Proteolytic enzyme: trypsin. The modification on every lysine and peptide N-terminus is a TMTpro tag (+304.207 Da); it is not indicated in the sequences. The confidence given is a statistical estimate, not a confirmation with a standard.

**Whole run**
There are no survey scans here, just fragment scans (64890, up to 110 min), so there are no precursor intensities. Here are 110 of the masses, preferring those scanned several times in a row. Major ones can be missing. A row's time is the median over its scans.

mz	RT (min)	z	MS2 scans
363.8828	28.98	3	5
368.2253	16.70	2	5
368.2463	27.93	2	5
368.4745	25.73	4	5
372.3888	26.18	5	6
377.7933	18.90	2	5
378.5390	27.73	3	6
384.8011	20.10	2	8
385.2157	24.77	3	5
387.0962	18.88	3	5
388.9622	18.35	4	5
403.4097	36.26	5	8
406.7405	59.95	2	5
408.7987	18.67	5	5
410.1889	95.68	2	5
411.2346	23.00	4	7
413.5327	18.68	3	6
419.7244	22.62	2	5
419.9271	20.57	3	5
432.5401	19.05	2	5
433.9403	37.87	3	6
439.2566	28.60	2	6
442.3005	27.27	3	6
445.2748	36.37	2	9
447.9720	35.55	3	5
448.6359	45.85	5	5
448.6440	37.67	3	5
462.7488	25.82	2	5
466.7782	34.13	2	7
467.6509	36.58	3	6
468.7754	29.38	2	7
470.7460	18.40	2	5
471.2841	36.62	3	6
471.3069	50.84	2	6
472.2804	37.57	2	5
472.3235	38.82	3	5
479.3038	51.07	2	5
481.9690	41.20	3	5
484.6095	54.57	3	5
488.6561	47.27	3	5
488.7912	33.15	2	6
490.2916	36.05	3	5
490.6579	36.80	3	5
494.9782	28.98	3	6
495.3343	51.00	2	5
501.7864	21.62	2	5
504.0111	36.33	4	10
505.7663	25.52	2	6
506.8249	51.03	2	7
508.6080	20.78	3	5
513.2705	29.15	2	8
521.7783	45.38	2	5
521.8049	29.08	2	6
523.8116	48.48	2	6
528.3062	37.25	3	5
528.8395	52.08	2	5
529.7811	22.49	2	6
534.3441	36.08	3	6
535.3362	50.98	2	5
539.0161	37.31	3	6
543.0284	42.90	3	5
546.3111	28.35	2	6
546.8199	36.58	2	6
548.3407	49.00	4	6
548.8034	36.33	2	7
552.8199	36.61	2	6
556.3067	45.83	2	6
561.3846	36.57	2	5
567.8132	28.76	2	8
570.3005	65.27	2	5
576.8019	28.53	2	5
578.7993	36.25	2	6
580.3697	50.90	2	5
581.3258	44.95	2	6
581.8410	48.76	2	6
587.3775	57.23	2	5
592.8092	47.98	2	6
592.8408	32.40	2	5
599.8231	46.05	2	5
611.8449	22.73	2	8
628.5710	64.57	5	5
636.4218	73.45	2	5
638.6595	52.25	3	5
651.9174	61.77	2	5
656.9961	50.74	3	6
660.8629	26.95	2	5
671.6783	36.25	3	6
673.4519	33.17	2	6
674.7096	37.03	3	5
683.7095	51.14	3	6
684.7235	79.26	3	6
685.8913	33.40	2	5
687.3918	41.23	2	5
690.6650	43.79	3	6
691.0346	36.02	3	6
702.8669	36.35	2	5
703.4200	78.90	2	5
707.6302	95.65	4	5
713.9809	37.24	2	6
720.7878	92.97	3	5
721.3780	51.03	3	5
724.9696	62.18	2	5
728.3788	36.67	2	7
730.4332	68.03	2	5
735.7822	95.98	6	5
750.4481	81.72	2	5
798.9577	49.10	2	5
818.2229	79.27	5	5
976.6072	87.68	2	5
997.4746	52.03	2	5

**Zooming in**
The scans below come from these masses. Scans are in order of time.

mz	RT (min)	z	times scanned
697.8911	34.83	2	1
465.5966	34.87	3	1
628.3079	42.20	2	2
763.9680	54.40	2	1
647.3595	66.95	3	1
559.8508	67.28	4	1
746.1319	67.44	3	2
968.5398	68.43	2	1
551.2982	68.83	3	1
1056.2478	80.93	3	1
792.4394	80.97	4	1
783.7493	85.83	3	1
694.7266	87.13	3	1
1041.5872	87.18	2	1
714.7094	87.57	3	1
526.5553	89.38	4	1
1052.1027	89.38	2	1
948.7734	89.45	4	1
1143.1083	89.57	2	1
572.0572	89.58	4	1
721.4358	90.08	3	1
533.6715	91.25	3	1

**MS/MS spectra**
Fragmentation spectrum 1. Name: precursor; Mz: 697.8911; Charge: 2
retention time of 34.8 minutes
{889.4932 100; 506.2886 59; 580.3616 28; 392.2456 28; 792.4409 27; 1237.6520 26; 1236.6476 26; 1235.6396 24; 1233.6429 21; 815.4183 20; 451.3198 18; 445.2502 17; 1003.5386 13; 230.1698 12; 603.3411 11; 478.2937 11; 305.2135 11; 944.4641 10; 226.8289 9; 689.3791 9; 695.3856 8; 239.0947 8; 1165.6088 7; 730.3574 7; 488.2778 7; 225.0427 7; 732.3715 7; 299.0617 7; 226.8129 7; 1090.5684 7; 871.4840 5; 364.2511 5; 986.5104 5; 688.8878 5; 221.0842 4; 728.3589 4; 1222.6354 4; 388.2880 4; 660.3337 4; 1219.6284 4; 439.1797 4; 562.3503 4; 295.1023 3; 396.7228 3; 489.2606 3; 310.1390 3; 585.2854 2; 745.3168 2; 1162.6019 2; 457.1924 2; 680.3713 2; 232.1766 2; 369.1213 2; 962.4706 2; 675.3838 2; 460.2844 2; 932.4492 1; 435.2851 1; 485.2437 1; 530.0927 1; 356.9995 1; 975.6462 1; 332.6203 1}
Ion assignments: [(451.3198, "y1 +K"), (580.3616, "y2 +E"), (695.3856, "y3 +D"), (792.4409, "y4 +P"), (396.7228, "y4 2+"), (889.4932, "y5 +P"), (445.2502, "y5 2+"), (1003.5386, "y6 +N"), (392.2456, "b1 +S"), (506.2886, "b2 +N"), (603.3411, "b3 +P"), (815.4183, "b5 +PD"), (944.4641, "b6 +E"), (562.3503, "y2-H2O"), (871.4840, "y5-H2O"), (986.5104, "y6-NH3"), (488.2778, "b2-H2O"), (489.2606, "b2-NH3"), (364.2511, "a1"), (478.2937, "a2"), (688.8878, "precursor-H2O 2+"), (689.3791, "precursor-NH3 2+"), (310.1390, "int PPD"), (439.1797, "int PPDE"), (305.2135, "cleaved tag")]
Peptide call: SNPPDEK
Probability: 0.99
Other candidates: n/a

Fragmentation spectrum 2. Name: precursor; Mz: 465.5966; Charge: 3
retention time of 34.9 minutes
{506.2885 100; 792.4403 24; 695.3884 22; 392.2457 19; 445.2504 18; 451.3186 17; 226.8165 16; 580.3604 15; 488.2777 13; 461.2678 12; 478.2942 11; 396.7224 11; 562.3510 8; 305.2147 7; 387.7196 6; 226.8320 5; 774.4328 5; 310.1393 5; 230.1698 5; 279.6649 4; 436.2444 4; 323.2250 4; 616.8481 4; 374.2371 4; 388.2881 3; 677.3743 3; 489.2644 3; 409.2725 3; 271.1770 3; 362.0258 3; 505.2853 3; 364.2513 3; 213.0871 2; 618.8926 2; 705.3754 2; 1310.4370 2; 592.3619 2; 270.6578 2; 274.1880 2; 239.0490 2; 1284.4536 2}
The same neutral mass as scan 1, in a different charge state and at about the same time. The peaks in common include scan 1's b1, b2, y1, y2, y3, y4, y4 2+ and y5 2+.
Ion assignments: [(451.3186, "y1 +K"), (580.3604, "y2 +E"), (695.3884, "y3 +D"), (792.4403, "y4 +P"), (396.7224, "y4 2+"), (445.2504, "y5 2+ +P"), (392.2457, "b1 +S"), (506.2885, "b2 +N"), (562.3510, "y2-H2O"), (677.3743, "y3-H2O"), (774.4328, "y4-H2O"), (387.7196, "y4-H2O 2+"), (436.2444, "y5-H2O 2+"), (488.2777, "b2-H2O"), (489.2644, "b2-NH3"), (364.2513, "a1"), (478.2942, "a2"), (213.0871, "int PD"), (310.1393, "int PPD"), (305.2147, "cleaved tag")]
Peptide call: SNPPDEK
Probability: 0.99
Other candidates: n/a

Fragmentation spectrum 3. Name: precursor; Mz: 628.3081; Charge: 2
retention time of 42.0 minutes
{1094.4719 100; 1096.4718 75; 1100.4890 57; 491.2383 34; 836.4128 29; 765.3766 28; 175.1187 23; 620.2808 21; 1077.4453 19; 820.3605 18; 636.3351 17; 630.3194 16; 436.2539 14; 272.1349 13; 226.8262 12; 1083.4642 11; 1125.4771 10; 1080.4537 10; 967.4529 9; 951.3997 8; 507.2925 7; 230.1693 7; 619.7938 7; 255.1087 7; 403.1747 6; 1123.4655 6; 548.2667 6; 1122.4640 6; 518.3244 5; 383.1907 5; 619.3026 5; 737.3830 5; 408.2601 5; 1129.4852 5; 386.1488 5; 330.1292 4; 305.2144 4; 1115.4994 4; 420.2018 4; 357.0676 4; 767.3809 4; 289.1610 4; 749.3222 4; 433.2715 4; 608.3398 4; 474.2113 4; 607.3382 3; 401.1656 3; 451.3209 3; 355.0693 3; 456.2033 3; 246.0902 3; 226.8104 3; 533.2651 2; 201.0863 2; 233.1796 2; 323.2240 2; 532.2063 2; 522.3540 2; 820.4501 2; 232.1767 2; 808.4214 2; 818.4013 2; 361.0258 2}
Ion assignments: [(175.1187, "y1 +R"), (289.1610, "y2 +N"), (420.2018, "y3 +M"), (491.2383, "y4 +A"), (620.2808, "y5 +E"), (749.3222, "y6 +E"), (820.3605, "y7 +A"), (436.2539, "b1 +M"), (507.2925, "b2 +A"), (636.3351, "b3 +E"), (765.3766, "b4 +E"), (836.4128, "b5 +A"), (967.4529, "b6 +M"), (272.1349, "y2-NH3"), (403.1747, "y3-NH3"), (474.2113, "y4-NH3"), (818.4013, "b5-H2O"), (408.2601, "a1"), (608.3398, "a3"), (737.3830, "a4"), (808.4214, "a5"), (619.3026, "precursor-H2O 2+"), (619.7938, "precursor-NH3 2+"), (330.1292, "int AEE"), (401.1656, "int AEEA"), (305.2144, "cleaved tag")]
Peptide call: MAEEAMNR
Probability: 0.99
Other candidates: n/a

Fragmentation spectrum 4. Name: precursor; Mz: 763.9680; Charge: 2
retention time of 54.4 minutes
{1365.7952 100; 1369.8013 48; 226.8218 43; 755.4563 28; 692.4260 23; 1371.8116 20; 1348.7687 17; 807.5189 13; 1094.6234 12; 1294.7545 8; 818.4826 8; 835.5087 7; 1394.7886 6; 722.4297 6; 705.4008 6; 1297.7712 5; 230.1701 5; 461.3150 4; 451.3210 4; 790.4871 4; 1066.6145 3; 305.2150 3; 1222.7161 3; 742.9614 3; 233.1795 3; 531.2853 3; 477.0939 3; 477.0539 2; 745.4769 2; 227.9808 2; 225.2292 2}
Ion assignments: [(451.3210, "y1 +K"), (692.4260, "y4 +PGS"), (1066.6145, "y7 +FNI"), (461.3150, "b1 +R"), (722.4297, "b3 +FN"), (835.5087, "b4 +I"), (705.4008, "b3-NH3"), (818.4826, "b4-NH3"), (807.5189, "a4"), (755.4563, "precursor-NH3 2+"), (305.2150, "cleaved tag")]
Peptide call: RFNIPGSK
Probability: 0.95
Other candidates: n/a

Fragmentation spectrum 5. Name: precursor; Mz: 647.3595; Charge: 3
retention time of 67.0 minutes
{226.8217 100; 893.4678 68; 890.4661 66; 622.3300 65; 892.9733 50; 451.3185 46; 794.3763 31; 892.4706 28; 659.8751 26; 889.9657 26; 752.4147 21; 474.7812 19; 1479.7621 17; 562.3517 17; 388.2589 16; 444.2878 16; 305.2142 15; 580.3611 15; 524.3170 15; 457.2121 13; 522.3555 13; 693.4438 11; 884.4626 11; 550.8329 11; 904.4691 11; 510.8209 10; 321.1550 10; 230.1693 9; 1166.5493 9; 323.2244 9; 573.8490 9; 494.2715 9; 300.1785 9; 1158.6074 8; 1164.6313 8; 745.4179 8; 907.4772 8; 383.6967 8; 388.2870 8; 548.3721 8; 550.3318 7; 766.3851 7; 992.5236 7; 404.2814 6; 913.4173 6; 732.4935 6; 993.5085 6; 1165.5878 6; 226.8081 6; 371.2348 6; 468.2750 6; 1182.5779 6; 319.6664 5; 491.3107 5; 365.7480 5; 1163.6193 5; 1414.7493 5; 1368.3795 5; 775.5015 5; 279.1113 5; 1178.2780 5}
Ion assignments: [(494.2715, "y4"), (622.3300, "y5 +Q"), (794.3763, "y7 +GD"), (992.5236, "y9 +VV"), (1182.5779, "y10 +W[Trp->Kynurenin]"), (1479.7621, "y13 +PLS"), (474.7812, "b5 2+"), (524.3170, "b6 2+ +V"), (573.8490, "b7 2+ +V"), (659.8751, "b9 2+ +GD"), (752.4147, "b11 2+ +QG"), (321.1550, "y2-NH3"), (371.2348, "b4-NH3 2+"), (305.2142, "cleaved tag")]
Peptide call: RPLSW[Trp->Kynurenin]VVGDQGVYR
Probability: 0.90
Other candidates: n/a

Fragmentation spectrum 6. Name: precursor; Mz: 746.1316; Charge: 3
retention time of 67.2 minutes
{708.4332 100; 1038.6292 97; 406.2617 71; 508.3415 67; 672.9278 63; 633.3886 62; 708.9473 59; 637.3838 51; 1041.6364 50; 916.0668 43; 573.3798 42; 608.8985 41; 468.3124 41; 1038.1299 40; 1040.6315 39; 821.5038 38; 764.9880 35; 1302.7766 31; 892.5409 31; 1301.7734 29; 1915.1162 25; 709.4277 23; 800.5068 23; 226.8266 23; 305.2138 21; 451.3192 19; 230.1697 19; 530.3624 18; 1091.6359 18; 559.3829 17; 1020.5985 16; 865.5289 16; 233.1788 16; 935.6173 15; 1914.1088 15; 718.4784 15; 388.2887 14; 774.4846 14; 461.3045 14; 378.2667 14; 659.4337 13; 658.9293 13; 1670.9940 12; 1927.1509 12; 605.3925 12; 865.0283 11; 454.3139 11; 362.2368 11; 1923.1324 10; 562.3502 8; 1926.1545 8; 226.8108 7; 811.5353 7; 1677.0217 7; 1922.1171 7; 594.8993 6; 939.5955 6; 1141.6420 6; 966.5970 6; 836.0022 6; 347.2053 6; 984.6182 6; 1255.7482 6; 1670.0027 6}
Ion assignments: [(451.3192, "y1 +K"), (508.3415, "y2 +G"), (637.3838, "y3 +E"), (821.5038, "y5 +LA"), (892.5409, "y6 +A"), (1020.5985, "y7 +Q"), (1091.6359, "y8 +A"), (1301.7734, "y10 +PI"), (916.0668, "y12 2+ +PK"), (406.2617, "b1 +T"), (935.6173, "b3 +PK"), (468.3124, "b3 2+"), (573.3798, "b5 2+ +PI"), (608.8985, "b6 2+ +A"), (672.9278, "b7 2+ +Q"), (764.9880, "b9 2+ +AL"), (800.5068, "b10 2+ +A"), (865.0283, "b11 2+ +E"), (378.2667, "a1"), (530.3624, "int PK"), (811.5353, "int PKPIA"), (939.5955, "int PKPIAQ"), (305.2138, "cleaved tag"), (865.5289, "b11 2+ 13C"), (1302.7766, "y10 13C")]
Peptide call: TPKPIAQALAEGK
Probability: 0.99
Other candidates: n/a

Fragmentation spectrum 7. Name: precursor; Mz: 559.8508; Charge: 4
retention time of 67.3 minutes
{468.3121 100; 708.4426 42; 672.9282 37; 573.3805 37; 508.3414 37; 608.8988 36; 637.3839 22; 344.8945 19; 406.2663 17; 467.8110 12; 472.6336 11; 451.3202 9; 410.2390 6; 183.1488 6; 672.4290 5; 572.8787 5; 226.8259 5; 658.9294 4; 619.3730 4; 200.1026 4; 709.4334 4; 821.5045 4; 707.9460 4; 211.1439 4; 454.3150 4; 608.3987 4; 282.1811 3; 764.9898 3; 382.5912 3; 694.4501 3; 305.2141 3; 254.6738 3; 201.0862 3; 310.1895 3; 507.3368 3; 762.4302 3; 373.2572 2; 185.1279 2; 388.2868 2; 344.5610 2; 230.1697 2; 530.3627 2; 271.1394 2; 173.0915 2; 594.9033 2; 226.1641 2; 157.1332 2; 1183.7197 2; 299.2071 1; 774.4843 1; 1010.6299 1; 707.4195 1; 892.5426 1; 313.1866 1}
Same neutral mass as scan 6, at another charge and at about the same time. The peaks in common include that scan's b6 2+, b7 2+, b9 2+, y1, y2, y3, y5 and y6.
Ion assignments: [(451.3202, "y1 +K"), (226.1641, "y1 2+"), (508.3414, "y2 +G"), (254.6738, "y2 2+"), (637.3839, "y3 +E"), (821.5045, "y5 +LA"), (892.5426, "y6 +A"), (406.2663, "b1 +T"), (468.3121, "b3 2+ +PK"), (573.3805, "b5 2+ +PI"), (608.8988, "b6 2+ +A"), (672.9282, "b7 2+ +Q"), (708.4426, "b8 2+ +A"), (764.9898, "b9 2+ +L"), (619.3730, "y3-H2O"), (310.1895, "y3-H2O 2+"), (157.1332, "int IA-CO"), (173.0915, "int AE-CO"), (183.1488, "int PI-CO"), (185.1279, "int IA"), (200.1026, "int AQ"), (201.0862, "int AE"), (211.1439, "int PI"), (271.1394, "int AQA"), (282.1811, "int PIA"), (313.1866, "int IAQ"), (410.2390, "int PIAQ"), (530.3627, "int PK"), (305.2141, "cleaved tag")]
Peptide call: TPKPIAQALAEGK
Probability: 0.99
Other candidates: n/a

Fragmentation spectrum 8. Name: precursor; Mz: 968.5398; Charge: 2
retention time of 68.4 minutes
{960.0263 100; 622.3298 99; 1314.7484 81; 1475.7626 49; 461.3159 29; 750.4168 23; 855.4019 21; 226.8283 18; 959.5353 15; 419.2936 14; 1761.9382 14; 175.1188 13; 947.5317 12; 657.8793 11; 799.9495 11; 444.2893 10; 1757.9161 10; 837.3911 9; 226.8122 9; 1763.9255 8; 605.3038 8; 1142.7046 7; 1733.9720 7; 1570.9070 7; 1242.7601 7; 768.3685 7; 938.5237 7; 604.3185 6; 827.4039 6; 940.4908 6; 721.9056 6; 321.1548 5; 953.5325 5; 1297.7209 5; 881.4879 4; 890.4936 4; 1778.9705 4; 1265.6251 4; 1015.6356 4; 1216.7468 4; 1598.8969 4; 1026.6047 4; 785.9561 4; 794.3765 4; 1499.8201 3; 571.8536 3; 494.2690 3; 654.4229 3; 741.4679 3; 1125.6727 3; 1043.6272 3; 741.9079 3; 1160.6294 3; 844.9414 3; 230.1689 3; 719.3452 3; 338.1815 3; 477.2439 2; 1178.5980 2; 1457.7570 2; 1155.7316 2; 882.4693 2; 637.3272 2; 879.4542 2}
Relative to scan 5, this peptide measures about 3.99 Da lighter. The peaks in common include scan 5's y4, y5 and y7. Moved by the same mass, divided by the ion's charge: that scan's b7 2+ to 571.8536, b9 2+ to 657.8793, b11 2+ to 750.4168, y10 to 1178.5980, y13 to 1475.7626.
Ion assignments: [(175.1188, "y1 +R"), (338.1815, "y2 +Y"), (494.2690, "y4 +GV"), (622.3298, "y5 +Q"), (794.3765, "y7 +GD"), (1178.5980, "y10 +WVV"), (1265.6251, "y11 +S"), (1475.7626, "y13 +PL"), (461.3159, "b1 +R"), (1043.6272, "b6"), (1142.7046, "b7 +V"), (571.8536, "b7 2+"), (1314.7484, "b9 +GD"), (657.8793, "b9 2+"), (721.9056, "b10 2+ +Q"), (1499.8201, "b11 +G"), (750.4168, "b11 2+"), (1598.8969, "b12 +V"), (799.9495, "b12 2+"), (1761.9382, "b13 +Y"), (881.4879, "b13 2+"), (321.1548, "y2-NH3"), (477.2439, "y4-NH3"), (605.3038, "y5-NH3"), (719.3452, "y6-H2O"), (1457.7570, "y13-H2O"), (654.4229, "b3-NH3"), (1026.6047, "b6-NH3"), (1125.6727, "b7-NH3"), (1297.7209, "b9-NH3"), (741.9079, "b11-NH3 2+"), (1015.6356, "a6"), (1570.9070, "a12"), (1733.9720, "a13"), (959.5353, "precursor-H2O 2+"), (960.0263, "precursor-NH3 2+")]
Peptide call: RPLSWVVGDQGVYR
Probability: 0.99
Other candidates: n/a

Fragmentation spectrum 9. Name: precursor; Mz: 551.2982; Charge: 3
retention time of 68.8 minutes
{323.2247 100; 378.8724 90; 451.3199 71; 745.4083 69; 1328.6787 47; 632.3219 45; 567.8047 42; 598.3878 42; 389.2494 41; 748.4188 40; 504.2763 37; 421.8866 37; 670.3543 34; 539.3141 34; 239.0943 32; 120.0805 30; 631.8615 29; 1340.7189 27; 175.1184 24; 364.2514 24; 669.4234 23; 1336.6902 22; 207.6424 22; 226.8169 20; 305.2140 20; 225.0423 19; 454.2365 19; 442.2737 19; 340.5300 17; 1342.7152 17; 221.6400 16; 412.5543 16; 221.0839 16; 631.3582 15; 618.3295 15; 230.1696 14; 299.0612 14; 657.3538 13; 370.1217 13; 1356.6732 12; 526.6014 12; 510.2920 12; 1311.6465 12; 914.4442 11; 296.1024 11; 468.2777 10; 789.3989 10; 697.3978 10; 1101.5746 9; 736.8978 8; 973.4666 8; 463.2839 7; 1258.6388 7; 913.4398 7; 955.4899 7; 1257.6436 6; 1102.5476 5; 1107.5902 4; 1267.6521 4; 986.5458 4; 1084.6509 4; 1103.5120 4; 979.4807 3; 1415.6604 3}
Ion assignments: none made
Peptide call: no peptide assigned

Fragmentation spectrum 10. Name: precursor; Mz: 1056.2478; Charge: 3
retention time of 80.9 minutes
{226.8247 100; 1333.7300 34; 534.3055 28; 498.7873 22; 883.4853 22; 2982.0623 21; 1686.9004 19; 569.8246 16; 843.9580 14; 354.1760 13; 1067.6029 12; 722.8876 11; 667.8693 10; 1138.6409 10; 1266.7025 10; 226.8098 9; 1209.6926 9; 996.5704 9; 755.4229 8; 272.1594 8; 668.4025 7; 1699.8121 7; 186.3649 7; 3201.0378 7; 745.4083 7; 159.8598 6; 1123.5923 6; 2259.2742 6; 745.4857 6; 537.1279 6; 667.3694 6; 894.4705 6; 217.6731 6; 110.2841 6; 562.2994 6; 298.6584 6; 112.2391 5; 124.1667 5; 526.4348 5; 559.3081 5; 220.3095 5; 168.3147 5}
Ion assignments: [(1123.5923, "y10"), (562.2994, "y10 2+"), (1333.7300, "y12 +PL"), (667.3694, "y12 2+"), (1686.9004, "y15 +PQQ"), (843.9580, "y15 2+"), (894.4705, "y16 2+ +T"), (668.4025, "b3 +YSI"), (755.4229, "b4 +S"), (883.4853, "b5 +Q"), (996.5704, "b6 +L"), (1067.6029, "b7 +A"), (1138.6409, "b8 +A"), (1209.6926, "b9 +A"), (1266.7025, "b10 +G"), (722.8876, "y13-NH3 2+"), (272.1594, "int GLT"), (354.1760, "int PQQ")]
Peptide call: YSISQLAAAGLTPQQPLGNHQQASLLR
Probability: 0.90
Other candidates: n/a

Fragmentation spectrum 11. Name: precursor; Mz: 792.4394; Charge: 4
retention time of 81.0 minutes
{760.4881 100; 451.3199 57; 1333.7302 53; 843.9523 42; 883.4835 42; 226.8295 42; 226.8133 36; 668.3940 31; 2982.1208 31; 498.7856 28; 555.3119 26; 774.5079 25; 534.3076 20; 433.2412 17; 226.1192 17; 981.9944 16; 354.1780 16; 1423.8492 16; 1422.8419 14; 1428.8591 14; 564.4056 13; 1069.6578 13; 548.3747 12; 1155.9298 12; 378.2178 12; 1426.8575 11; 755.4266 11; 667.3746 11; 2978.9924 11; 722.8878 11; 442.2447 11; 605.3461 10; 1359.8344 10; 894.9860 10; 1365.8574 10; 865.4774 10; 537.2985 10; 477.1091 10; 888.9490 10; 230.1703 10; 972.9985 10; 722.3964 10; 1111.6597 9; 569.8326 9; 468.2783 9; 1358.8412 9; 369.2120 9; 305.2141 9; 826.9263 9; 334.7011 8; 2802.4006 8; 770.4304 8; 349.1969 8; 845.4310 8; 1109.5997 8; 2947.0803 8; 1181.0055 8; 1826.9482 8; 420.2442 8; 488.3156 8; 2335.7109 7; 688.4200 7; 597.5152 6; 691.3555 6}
Same neutral mass as scan 10, in a different charge state and at about the same time. Shared peaks include that scan's b3, b4, b5, y12, y12 2+ and y15 2+.
Ion assignments: [(488.3156, "y4"), (1333.7302, "y12"), (667.3746, "y12 2+"), (843.9523, "y15 2+ +PQQ"), (468.2783, "b1 +Y"), (555.3119, "b2 +S"), (668.3940, "b3 +I"), (755.4266, "b4 +S"), (883.4835, "b5 +Q"), (722.3964, "y13-H2O 2+"), (722.8878, "y13-NH3 2+"), (537.2985, "b2-H2O"), (865.4774, "b5-H2O"), (354.1780, "int PQQ"), (369.2120, "int GLTP"), (305.2141, "cleaved tag")]
Peptide call: YSISQLAAAGLTPQQPLGNHQQASLLR
Probability: 0.90
Other candidates: n/a

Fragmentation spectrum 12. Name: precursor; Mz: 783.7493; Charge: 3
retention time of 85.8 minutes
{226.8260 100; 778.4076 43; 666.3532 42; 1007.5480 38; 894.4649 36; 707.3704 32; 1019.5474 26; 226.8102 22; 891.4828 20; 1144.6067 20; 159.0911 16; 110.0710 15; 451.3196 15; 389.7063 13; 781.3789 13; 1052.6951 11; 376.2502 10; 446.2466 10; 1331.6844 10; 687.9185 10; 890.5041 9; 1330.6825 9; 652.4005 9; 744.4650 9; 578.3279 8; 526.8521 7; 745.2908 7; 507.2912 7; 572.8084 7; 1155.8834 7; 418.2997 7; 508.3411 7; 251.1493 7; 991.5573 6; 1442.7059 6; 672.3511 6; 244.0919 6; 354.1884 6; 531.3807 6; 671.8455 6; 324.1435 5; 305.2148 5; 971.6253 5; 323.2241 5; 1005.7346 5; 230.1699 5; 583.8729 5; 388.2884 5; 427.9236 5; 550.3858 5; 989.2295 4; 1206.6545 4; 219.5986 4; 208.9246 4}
Ion assignments: [(666.3532, "y6"), (781.3789, "y7 +D"), (894.4649, "y8 +L"), (1007.5480, "y9 +L"), (1144.6067, "y10 +H"), (572.8084, "y10 2+"), (1330.6825, "y11 +W"), (376.2502, "b1 +A"), (507.2912, "b2 +M"), (578.3279, "b3 +A"), (707.3704, "b4 +E"), (778.4076, "b5 +A"), (891.4828, "b6 +L"), (1019.5474, "b7 +Q"), (671.8455, "b9 2+ +WH"), (991.5573, "a7"), (251.1493, "int HL"), (324.1435, "int WH"), (110.0710, "immonium H"), (159.0911, "immonium W"), (305.2148, "cleaved tag"), (672.3511, "b9 2+ 13C"), (1331.6844, "y11 13C")]
Peptide call: AMAEALQWHLLDSGAIYR
Probability: 0.99
Other candidates: n/a

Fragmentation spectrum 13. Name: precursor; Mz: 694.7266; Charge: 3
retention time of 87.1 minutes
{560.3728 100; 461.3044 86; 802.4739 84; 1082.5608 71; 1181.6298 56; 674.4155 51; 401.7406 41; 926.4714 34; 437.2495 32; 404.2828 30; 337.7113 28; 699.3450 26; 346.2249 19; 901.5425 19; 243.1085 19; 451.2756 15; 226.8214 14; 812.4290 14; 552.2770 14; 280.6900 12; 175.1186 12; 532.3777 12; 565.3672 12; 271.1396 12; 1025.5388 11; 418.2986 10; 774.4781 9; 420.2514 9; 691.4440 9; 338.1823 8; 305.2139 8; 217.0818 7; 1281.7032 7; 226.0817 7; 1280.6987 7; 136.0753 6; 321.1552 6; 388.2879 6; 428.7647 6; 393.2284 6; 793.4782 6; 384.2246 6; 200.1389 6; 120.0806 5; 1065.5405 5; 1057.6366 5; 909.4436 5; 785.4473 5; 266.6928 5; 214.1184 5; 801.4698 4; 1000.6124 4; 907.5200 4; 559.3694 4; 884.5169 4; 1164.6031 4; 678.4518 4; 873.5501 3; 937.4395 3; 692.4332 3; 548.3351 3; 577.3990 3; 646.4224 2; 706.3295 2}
Ion assignments: [(175.1186, "y1 +R"), (338.1823, "y2 +Y"), (437.2495, "y3 +V"), (552.2770, "y4 +D"), (699.3450, "y5 +F"), (812.4290, "y6 +L"), (926.4714, "y7 +N"), (1025.5388, "y8 +V"), (1082.5608, "y9 +G"), (1181.6298, "y10 +V"), (1280.6987, "y11 +V"), (404.2828, "b1 +V"), (461.3044, "b2 +G"), (560.3728, "b3 +V"), (674.4155, "b4 +N"), (802.4739, "b5 +Q"), (901.5425, "b6 +V"), (1000.6124, "b7 +V"), (1057.6366, "b8 +G"), (321.1552, "y2-NH3"), (909.4436, "y7-NH3"), (1065.5405, "y9-NH3"), (1164.6031, "y10-NH3"), (785.4473, "b5-NH3"), (884.5169, "b6-NH3"), (532.3777, "a3"), (646.4224, "a4"), (774.4781, "a5"), (873.5501, "a6"), (214.1184, "int VN"), (243.1085, "int NQ"), (271.1396, "int GVN"), (384.2246, "int QVVG"), (120.0806, "immonium F"), (136.0753, "immonium Y"), (305.2139, "cleaved tag"), (1281.7032, "y11 13C")]
Peptide call: VGVNQVVGVNLFDVYR
Probability: 0.99
Other candidates: n/a

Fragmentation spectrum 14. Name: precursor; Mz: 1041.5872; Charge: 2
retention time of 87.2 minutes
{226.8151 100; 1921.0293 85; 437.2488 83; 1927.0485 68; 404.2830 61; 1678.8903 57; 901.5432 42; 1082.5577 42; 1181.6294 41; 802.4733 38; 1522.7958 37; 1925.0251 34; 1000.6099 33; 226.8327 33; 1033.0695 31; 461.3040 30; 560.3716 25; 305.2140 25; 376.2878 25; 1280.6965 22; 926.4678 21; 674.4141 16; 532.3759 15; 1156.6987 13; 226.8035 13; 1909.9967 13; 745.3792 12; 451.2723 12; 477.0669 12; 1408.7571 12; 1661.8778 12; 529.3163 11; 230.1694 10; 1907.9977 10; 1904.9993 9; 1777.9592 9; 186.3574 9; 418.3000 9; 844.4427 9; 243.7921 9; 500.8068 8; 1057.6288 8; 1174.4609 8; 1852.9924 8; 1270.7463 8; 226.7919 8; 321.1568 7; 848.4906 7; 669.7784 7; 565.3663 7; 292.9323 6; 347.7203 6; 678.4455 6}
Same neutral mass as scan 13, at another charge and at about the same time. Shared peaks include that scan's b6, b7, b8, y3, y7, y9, y10 and y11.
Ion assignments: [(437.2488, "y3 +VYR"), (926.4678, "y7"), (1082.5577, "y9 +GV"), (1181.6294, "y10 +V"), (1280.6965, "y11 +V"), (1408.7571, "y12 +Q"), (1522.7958, "y13 +N"), (1678.8903, "y15 +GV"), (404.2830, "b1 +V"), (461.3040, "b2 +G"), (560.3716, "b3 +V"), (674.4141, "b4 +N"), (802.4733, "b5 +Q"), (901.5432, "b6 +V"), (1000.6099, "b7 +V"), (1057.6288, "b8 +G"), (1156.6987, "b9 +V"), (1270.7463, "b10 +N"), (321.1568, "y2-NH3"), (376.2878, "a1"), (532.3759, "a3"), (1033.0695, "precursor-NH3 2+"), (305.2140, "cleaved tag")]
Peptide call: VGVNQVVGVNLFDVYR
Probability: 0.99
Other candidates: n/a

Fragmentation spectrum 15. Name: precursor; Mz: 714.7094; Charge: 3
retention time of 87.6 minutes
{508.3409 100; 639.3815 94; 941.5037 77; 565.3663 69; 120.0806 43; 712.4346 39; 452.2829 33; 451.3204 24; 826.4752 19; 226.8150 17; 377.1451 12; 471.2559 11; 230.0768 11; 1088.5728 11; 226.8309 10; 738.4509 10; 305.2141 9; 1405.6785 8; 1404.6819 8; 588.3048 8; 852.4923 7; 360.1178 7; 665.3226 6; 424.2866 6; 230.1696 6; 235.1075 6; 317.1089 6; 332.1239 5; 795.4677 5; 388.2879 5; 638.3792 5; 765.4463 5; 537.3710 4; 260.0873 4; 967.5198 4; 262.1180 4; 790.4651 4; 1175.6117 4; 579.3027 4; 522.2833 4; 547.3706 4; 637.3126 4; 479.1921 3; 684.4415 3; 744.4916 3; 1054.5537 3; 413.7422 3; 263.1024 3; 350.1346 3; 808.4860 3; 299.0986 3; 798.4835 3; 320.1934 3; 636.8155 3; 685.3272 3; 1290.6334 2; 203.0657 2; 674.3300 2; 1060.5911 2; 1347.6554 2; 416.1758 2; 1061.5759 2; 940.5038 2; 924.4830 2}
Ion assignments: [(451.3204, "y1 +K"), (508.3409, "y2 +G"), (639.3815, "y3 +M"), (320.1934, "y3 2+"), (738.4509, "y4 +V"), (795.4677, "y5 +G"), (852.4923, "y6 +G"), (967.5198, "y7 +D"), (1054.5537, "y8 +S"), (452.2829, "b1 +F"), (565.3663, "b2 +I"), (712.4346, "b3 +F"), (826.4752, "b4 +N"), (941.5037, "b5 +D"), (1088.5728, "b6 +F"), (1175.6117, "b7 +S"), (1290.6334, "b8 +D"), (1347.6554, "b9 +G"), (1404.6819, "b10 +G"), (924.4830, "b5-NH3"), (424.2866, "a1"), (537.3710, "a2"), (684.4415, "a3"), (798.4835, "a4"), (203.0657, "int SD"), (230.0768, "int ND"), (235.1075, "int FS"), (260.0873, "int SDG"), (262.1180, "int FN"), (263.1024, "int DF"), (317.1089, "int SDGG"), (332.1239, "int DFS-H2O"), (350.1346, "int DFS"), (377.1451, "int FND"), (120.0806, "immonium F"), (305.2141, "cleaved tag"), (1405.6785, "b10 13C")]
Peptide call: FIFNDFSDGGVMGK
Probability: 0.99
Other candidates: n/a

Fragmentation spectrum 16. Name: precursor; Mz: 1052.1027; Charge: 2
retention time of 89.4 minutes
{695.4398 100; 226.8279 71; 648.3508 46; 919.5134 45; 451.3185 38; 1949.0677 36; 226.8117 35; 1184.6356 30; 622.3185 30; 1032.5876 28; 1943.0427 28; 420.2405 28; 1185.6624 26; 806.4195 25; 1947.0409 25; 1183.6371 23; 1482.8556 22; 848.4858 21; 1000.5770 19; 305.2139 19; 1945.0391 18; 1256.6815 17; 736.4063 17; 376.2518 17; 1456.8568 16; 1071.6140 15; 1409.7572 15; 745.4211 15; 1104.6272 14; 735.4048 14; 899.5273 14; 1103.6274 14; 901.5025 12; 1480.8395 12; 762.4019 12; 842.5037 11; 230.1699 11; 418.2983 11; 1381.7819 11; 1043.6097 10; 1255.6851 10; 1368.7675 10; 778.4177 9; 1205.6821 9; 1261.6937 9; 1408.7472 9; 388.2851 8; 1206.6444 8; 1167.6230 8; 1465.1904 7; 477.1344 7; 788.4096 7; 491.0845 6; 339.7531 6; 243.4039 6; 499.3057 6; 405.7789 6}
Ion assignments: [(451.3185, "y1 +K"), (695.4398, "y3 +PF"), (842.5037, "y4 +F"), (899.5273, "y5 +G"), (1000.5770, "y6 +T"), (1071.6140, "y7 +A"), (420.2405, "b1 +D"), (648.3508, "b3 +LD"), (806.4195, "b5 +GT"), (1032.5876, "b7 +IL"), (1103.6274, "b8 +A"), (1261.6937, "b10 +TG"), (788.4096, "b5-H2O"), (305.2139, "cleaved tag"), (1104.6272, "b8 13C")]
Peptide call: DLDGTILATGFPFK
Probability: 0.99
Other candidates: n/a
Likely interfering peptide: AMDLLAPGIGEIIGGSQR/2 at m/z 1051.58, with b3 622.3185, b4 735.4048, b5 848.4858, y12 1183.6371, y15 1480.8395

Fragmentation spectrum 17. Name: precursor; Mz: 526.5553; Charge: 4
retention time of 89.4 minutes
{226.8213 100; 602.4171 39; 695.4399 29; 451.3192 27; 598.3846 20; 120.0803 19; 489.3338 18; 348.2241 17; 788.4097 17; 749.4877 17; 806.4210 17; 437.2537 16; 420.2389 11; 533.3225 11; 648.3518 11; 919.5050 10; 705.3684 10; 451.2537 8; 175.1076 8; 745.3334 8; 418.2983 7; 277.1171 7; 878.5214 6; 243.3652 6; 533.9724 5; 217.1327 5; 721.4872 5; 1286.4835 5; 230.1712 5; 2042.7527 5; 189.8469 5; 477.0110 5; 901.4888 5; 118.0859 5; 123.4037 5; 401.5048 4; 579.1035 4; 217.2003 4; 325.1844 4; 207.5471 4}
The same neutral mass as scan 16, at another charge and at about the same time. Shared peaks include that scan's b1, b3, b5, y1 and y3.
Ion assignments: [(451.3192, "y1 +K"), (598.3846, "y2 +F"), (695.4399, "y3 +P"), (348.2241, "y3 2+"), (420.2389, "b1 +D"), (533.3225, "b2 +L"), (648.3518, "b3 +D"), (705.3684, "b4 +G"), (806.4210, "b5 +T"), (919.5050, "b6 +I"), (788.4097, "b5-H2O"), (901.4888, "b6-H2O"), (120.0803, "immonium F")]
Peptide call: DLDGTILATGFPFK
Probability: 0.99
Other candidates: n/a

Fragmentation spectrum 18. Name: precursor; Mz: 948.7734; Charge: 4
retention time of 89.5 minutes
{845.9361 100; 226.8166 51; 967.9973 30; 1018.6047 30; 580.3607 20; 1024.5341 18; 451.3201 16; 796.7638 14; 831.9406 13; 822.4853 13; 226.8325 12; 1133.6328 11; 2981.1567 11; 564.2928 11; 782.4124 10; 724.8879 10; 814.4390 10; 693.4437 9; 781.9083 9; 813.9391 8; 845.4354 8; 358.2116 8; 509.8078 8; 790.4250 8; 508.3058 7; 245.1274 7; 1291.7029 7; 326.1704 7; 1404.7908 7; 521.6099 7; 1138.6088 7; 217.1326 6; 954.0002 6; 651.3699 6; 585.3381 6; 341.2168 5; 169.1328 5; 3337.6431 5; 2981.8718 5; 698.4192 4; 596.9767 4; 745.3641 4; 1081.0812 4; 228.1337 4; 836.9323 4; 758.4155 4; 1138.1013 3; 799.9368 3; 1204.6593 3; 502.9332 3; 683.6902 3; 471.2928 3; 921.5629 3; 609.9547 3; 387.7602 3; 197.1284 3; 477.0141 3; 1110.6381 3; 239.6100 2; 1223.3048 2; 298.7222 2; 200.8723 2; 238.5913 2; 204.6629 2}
Ion assignments: [(451.3201, "y1 +K"), (580.3607, "y2 +E"), (693.4437, "y3 +L"), (822.4853, "y4 +E"), (921.5629, "y5 +V"), (1018.6047, "y6 +P"), (509.8078, "y6 2+"), (1133.6328, "y7 +D"), (1291.7029, "y9 +SA"), (1404.7908, "y10 +I"), (508.3058, "b3 2+ +KYD"), (651.3699, "b7 2+"), (724.8879, "b8 2+ +M[Oxidation]"), (781.9083, "b10 2+ +GG"), (845.9361, "b11 2+ +Q"), (967.9973, "b13 2+ +PF"), (1024.5341, "b14 2+ +I"), (1081.0812, "b15 2+ +L"), (1138.1013, "b16 2+ +N"), (585.3381, "b5-H2O 2+"), (836.9323, "b11-H2O 2+"), (169.1328, "int PV-CO"), (197.1284, "int PV"), (217.1326, "int PF-CO"), (228.1337, "int LN"), (245.1274, "int PF"), (326.1704, "int PVE"), (341.2168, "int ILN"), (358.2116, "int PFI"), (471.2928, "int PFIL"), (698.4192, "int PFILNI"), (782.4124, "b10 2+ 13C"), (1138.6088, "b16 2+ 13C")]
Peptide call: KYDATGGM[Oxidation]GGQPFILNIISADPVELEK
Probability: 0.99
Other candidates: n/a

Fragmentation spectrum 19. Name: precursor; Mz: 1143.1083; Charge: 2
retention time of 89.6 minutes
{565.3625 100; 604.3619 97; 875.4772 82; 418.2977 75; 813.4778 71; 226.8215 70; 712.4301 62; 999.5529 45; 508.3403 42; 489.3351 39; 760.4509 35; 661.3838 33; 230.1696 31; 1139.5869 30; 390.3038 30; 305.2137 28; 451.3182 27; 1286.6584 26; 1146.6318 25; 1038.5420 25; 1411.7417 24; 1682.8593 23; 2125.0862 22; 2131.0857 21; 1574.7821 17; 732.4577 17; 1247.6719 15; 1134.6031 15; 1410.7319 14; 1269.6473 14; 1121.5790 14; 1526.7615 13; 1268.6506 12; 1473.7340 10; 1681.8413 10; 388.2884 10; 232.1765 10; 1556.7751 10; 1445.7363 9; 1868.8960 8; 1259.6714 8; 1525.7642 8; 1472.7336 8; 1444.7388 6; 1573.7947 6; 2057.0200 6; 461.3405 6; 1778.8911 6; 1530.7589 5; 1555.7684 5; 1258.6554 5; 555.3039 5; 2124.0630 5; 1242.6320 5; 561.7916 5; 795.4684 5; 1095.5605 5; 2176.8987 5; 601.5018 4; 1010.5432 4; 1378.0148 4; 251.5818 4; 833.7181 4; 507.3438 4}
Ion assignments: [(451.3182, "y1 +K"), (508.3403, "y2 +G"), (565.3625, "y3 +G"), (712.4301, "y4 +F"), (813.4778, "y5 +T"), (999.5529, "y6 +W"), (1146.6318, "y7 +F"), (1247.6719, "y8 +T"), (1410.7319, "y9 +Y"), (1525.7642, "y10 +D"), (1681.8413, "y12 +GV"), (418.2977, "b1 +L"), (489.3351, "b2 +A"), (604.3619, "b3 +D"), (661.3838, "b4 +G"), (760.4509, "b5 +V"), (875.4772, "b6 +D"), (1038.5420, "b7 +Y"), (1139.5869, "b8 +T"), (1286.6584, "b9 +F"), (1472.7336, "b10 +W"), (1573.7947, "b11 +T"), (795.4684, "y5-H2O"), (1121.5790, "b8-H2O"), (1268.6506, "b9-H2O"), (1555.7684, "b11-H2O"), (390.3038, "a1"), (461.3405, "a2"), (732.4577, "a5"), (1010.5432, "a7"), (1258.6554, "a9"), (1444.7388, "a10"), (1134.6031, "precursor-NH3 2+"), (305.2137, "cleaved tag"), (1269.6473, "b9-H2O 13C"), (1411.7417, "y9 13C"), (1445.7363, "a10 13C"), (1473.7340, "b10 13C"), (1526.7615, "y10 13C"), (1556.7751, "b11-H2O 13C")]
Peptide call: LADGVDYTFWTFGGK
Probability: 0.99
Other candidates: n/a

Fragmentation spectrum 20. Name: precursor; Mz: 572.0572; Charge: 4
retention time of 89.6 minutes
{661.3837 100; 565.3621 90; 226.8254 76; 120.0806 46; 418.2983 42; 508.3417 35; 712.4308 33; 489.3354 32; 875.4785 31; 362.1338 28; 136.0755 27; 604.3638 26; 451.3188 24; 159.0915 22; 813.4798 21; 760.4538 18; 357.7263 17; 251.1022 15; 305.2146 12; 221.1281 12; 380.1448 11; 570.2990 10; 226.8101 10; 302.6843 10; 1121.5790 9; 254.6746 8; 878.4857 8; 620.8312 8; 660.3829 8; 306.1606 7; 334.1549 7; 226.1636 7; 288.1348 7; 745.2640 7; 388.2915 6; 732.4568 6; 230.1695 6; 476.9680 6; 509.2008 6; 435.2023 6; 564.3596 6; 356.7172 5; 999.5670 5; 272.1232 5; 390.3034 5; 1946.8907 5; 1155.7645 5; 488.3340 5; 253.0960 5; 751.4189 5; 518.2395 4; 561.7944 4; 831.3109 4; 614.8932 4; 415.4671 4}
The same neutral mass as scan 19, at another charge and at about the same time. The peaks in common include scan 19's b5, b6, y1, y2, y3, y4, y5 and y6.
Ion assignments: [(451.3188, "y1 +K"), (226.1636, "y1 2+"), (508.3417, "y2 +G"), (254.6746, "y2 2+"), (565.3621, "y3 +G"), (712.4308, "y4 +F"), (356.7172, "y4 2+"), (813.4798, "y5 +T"), (999.5670, "y6 +W"), (418.2983, "b1 +L"), (489.3354, "b2 +A"), (604.3638, "b3 +D"), (661.3837, "b4 +G"), (760.4538, "b5 +V"), (875.4785, "b6 +D"), (1121.5790, "b8-H2O"), (390.3034, "a1"), (732.4568, "a5"), (272.1232, "int DGV"), (288.1348, "int WT"), (306.1606, "int FW-CO"), (334.1549, "int FW"), (362.1338, "int DYT-H2O"), (380.1448, "int DYT"), (435.2023, "int TFW"), (120.0806, "immonium F"), (136.0755, "immonium Y"), (159.0915, "immonium W"), (305.2146, "cleaved tag")]
Peptide call: LADGVDYTFWTFGGK
Probability: 0.99
Other candidates: n/a

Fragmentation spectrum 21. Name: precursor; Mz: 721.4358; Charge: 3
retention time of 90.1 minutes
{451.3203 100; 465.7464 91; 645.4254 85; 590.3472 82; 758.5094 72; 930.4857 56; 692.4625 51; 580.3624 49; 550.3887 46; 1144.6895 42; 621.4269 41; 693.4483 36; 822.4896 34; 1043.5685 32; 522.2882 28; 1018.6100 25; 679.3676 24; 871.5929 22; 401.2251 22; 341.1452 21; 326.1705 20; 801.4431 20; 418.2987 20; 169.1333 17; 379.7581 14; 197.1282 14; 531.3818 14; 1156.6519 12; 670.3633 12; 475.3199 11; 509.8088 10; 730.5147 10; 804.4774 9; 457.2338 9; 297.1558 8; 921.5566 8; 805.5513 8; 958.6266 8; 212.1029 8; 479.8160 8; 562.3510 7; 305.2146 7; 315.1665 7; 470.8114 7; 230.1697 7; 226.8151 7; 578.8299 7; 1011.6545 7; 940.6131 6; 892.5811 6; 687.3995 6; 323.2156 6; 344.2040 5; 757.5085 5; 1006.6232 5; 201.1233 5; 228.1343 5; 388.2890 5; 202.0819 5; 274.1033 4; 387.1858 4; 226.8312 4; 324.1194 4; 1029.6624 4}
Compared with scan 18, this peptide measures about 1629.78 Da lighter. The peaks in common include scan 18's y1, y2, y3, y4, y5, y6 and y6 2+.
Ion assignments: [(451.3203, "y1 +K"), (580.3624, "y2 +E"), (693.4483, "y3 +L"), (822.4896, "y4 +E"), (921.5566, "y5 +V"), (1018.6100, "y6 +P"), (509.8088, "y6 2+"), (418.2987, "b1 +I"), (531.3818, "b2 +L"), (645.4254, "b3 +N"), (758.5094, "b4 +I"), (871.5929, "b5 +I"), (958.6266, "b6 +S"), (1029.6624, "b7 +A"), (1144.6895, "b8 +D"), (562.3510, "y2-H2O"), (804.4774, "y4-H2O"), (940.6131, "b6-H2O"), (1011.6545, "b7-H2O"), (730.5147, "a4"), (169.1333, "int PV-CO"), (197.1282, "int PV"), (201.1233, "int IS"), (228.1343, "int LN"), (274.1033, "int SAD"), (326.1705, "int PVE"), (387.1858, "int ISAD"), (305.2146, "cleaved tag")]
Peptide call: ILNIISADPVELEK
Probability: 0.99
Other candidates: n/a

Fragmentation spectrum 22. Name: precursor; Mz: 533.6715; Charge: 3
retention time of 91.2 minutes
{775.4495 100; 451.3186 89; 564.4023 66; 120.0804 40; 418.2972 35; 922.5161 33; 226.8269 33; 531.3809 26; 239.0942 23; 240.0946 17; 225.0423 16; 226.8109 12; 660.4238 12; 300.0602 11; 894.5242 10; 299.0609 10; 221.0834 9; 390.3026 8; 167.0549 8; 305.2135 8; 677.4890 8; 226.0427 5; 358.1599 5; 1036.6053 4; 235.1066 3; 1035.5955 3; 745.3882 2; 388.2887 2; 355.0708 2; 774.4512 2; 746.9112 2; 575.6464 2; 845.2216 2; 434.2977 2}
Ion assignments: [(451.3186, "y1 +K"), (564.4023, "y2 +L"), (677.4890, "y3 +L"), (418.2972, "b1 +I"), (531.3809, "b2 +I"), (660.4238, "b3 +E"), (775.4495, "b4 +D"), (922.5161, "b5 +F"), (1035.5955, "b6 +L"), (390.3026, "a1"), (894.5242, "a5"), (358.1599, "int IED"), (120.0804, "immonium F"), (305.2135, "cleaved tag")]
Peptide call: IIEDFLLK
Probability: 0.99
Other candidates: n/a

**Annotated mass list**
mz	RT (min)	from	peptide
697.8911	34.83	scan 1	SNPPDEK
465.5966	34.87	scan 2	SNPPDEK
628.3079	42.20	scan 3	MAEEAMNR
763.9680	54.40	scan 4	RFNIPGSK
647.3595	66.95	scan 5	RPLSW[Trp->Kynurenin]VVGDQGVYR
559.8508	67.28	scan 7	TPKPIAQALAEGK
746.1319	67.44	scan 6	TPKPIAQALAEGK
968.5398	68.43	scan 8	RPLSWVVGDQGVYR
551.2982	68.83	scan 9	unassigned
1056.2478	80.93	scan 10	YSISQLAAAGLTPQQPLGNHQQASLLR
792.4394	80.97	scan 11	YSISQLAAAGLTPQQPLGNHQQASLLR
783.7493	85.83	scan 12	AMAEALQWHLLDSGAIYR
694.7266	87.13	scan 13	VGVNQVVGVNLFDVYR
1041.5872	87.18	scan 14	VGVNQVVGVNLFDVYR
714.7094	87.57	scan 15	FIFNDFSDGGVMGK
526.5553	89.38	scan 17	DLDGTILATGFPFK
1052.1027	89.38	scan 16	DLDGTILATGFPFK
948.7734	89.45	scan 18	KYDATGGM[Oxidation]GGQPFILNIISADPVELEK
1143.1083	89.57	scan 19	LADGVDYTFWTFGGK
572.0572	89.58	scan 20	LADGVDYTFWTFGGK
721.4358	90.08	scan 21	ILNIISADPVELEK
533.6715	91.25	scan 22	IIEDFLLK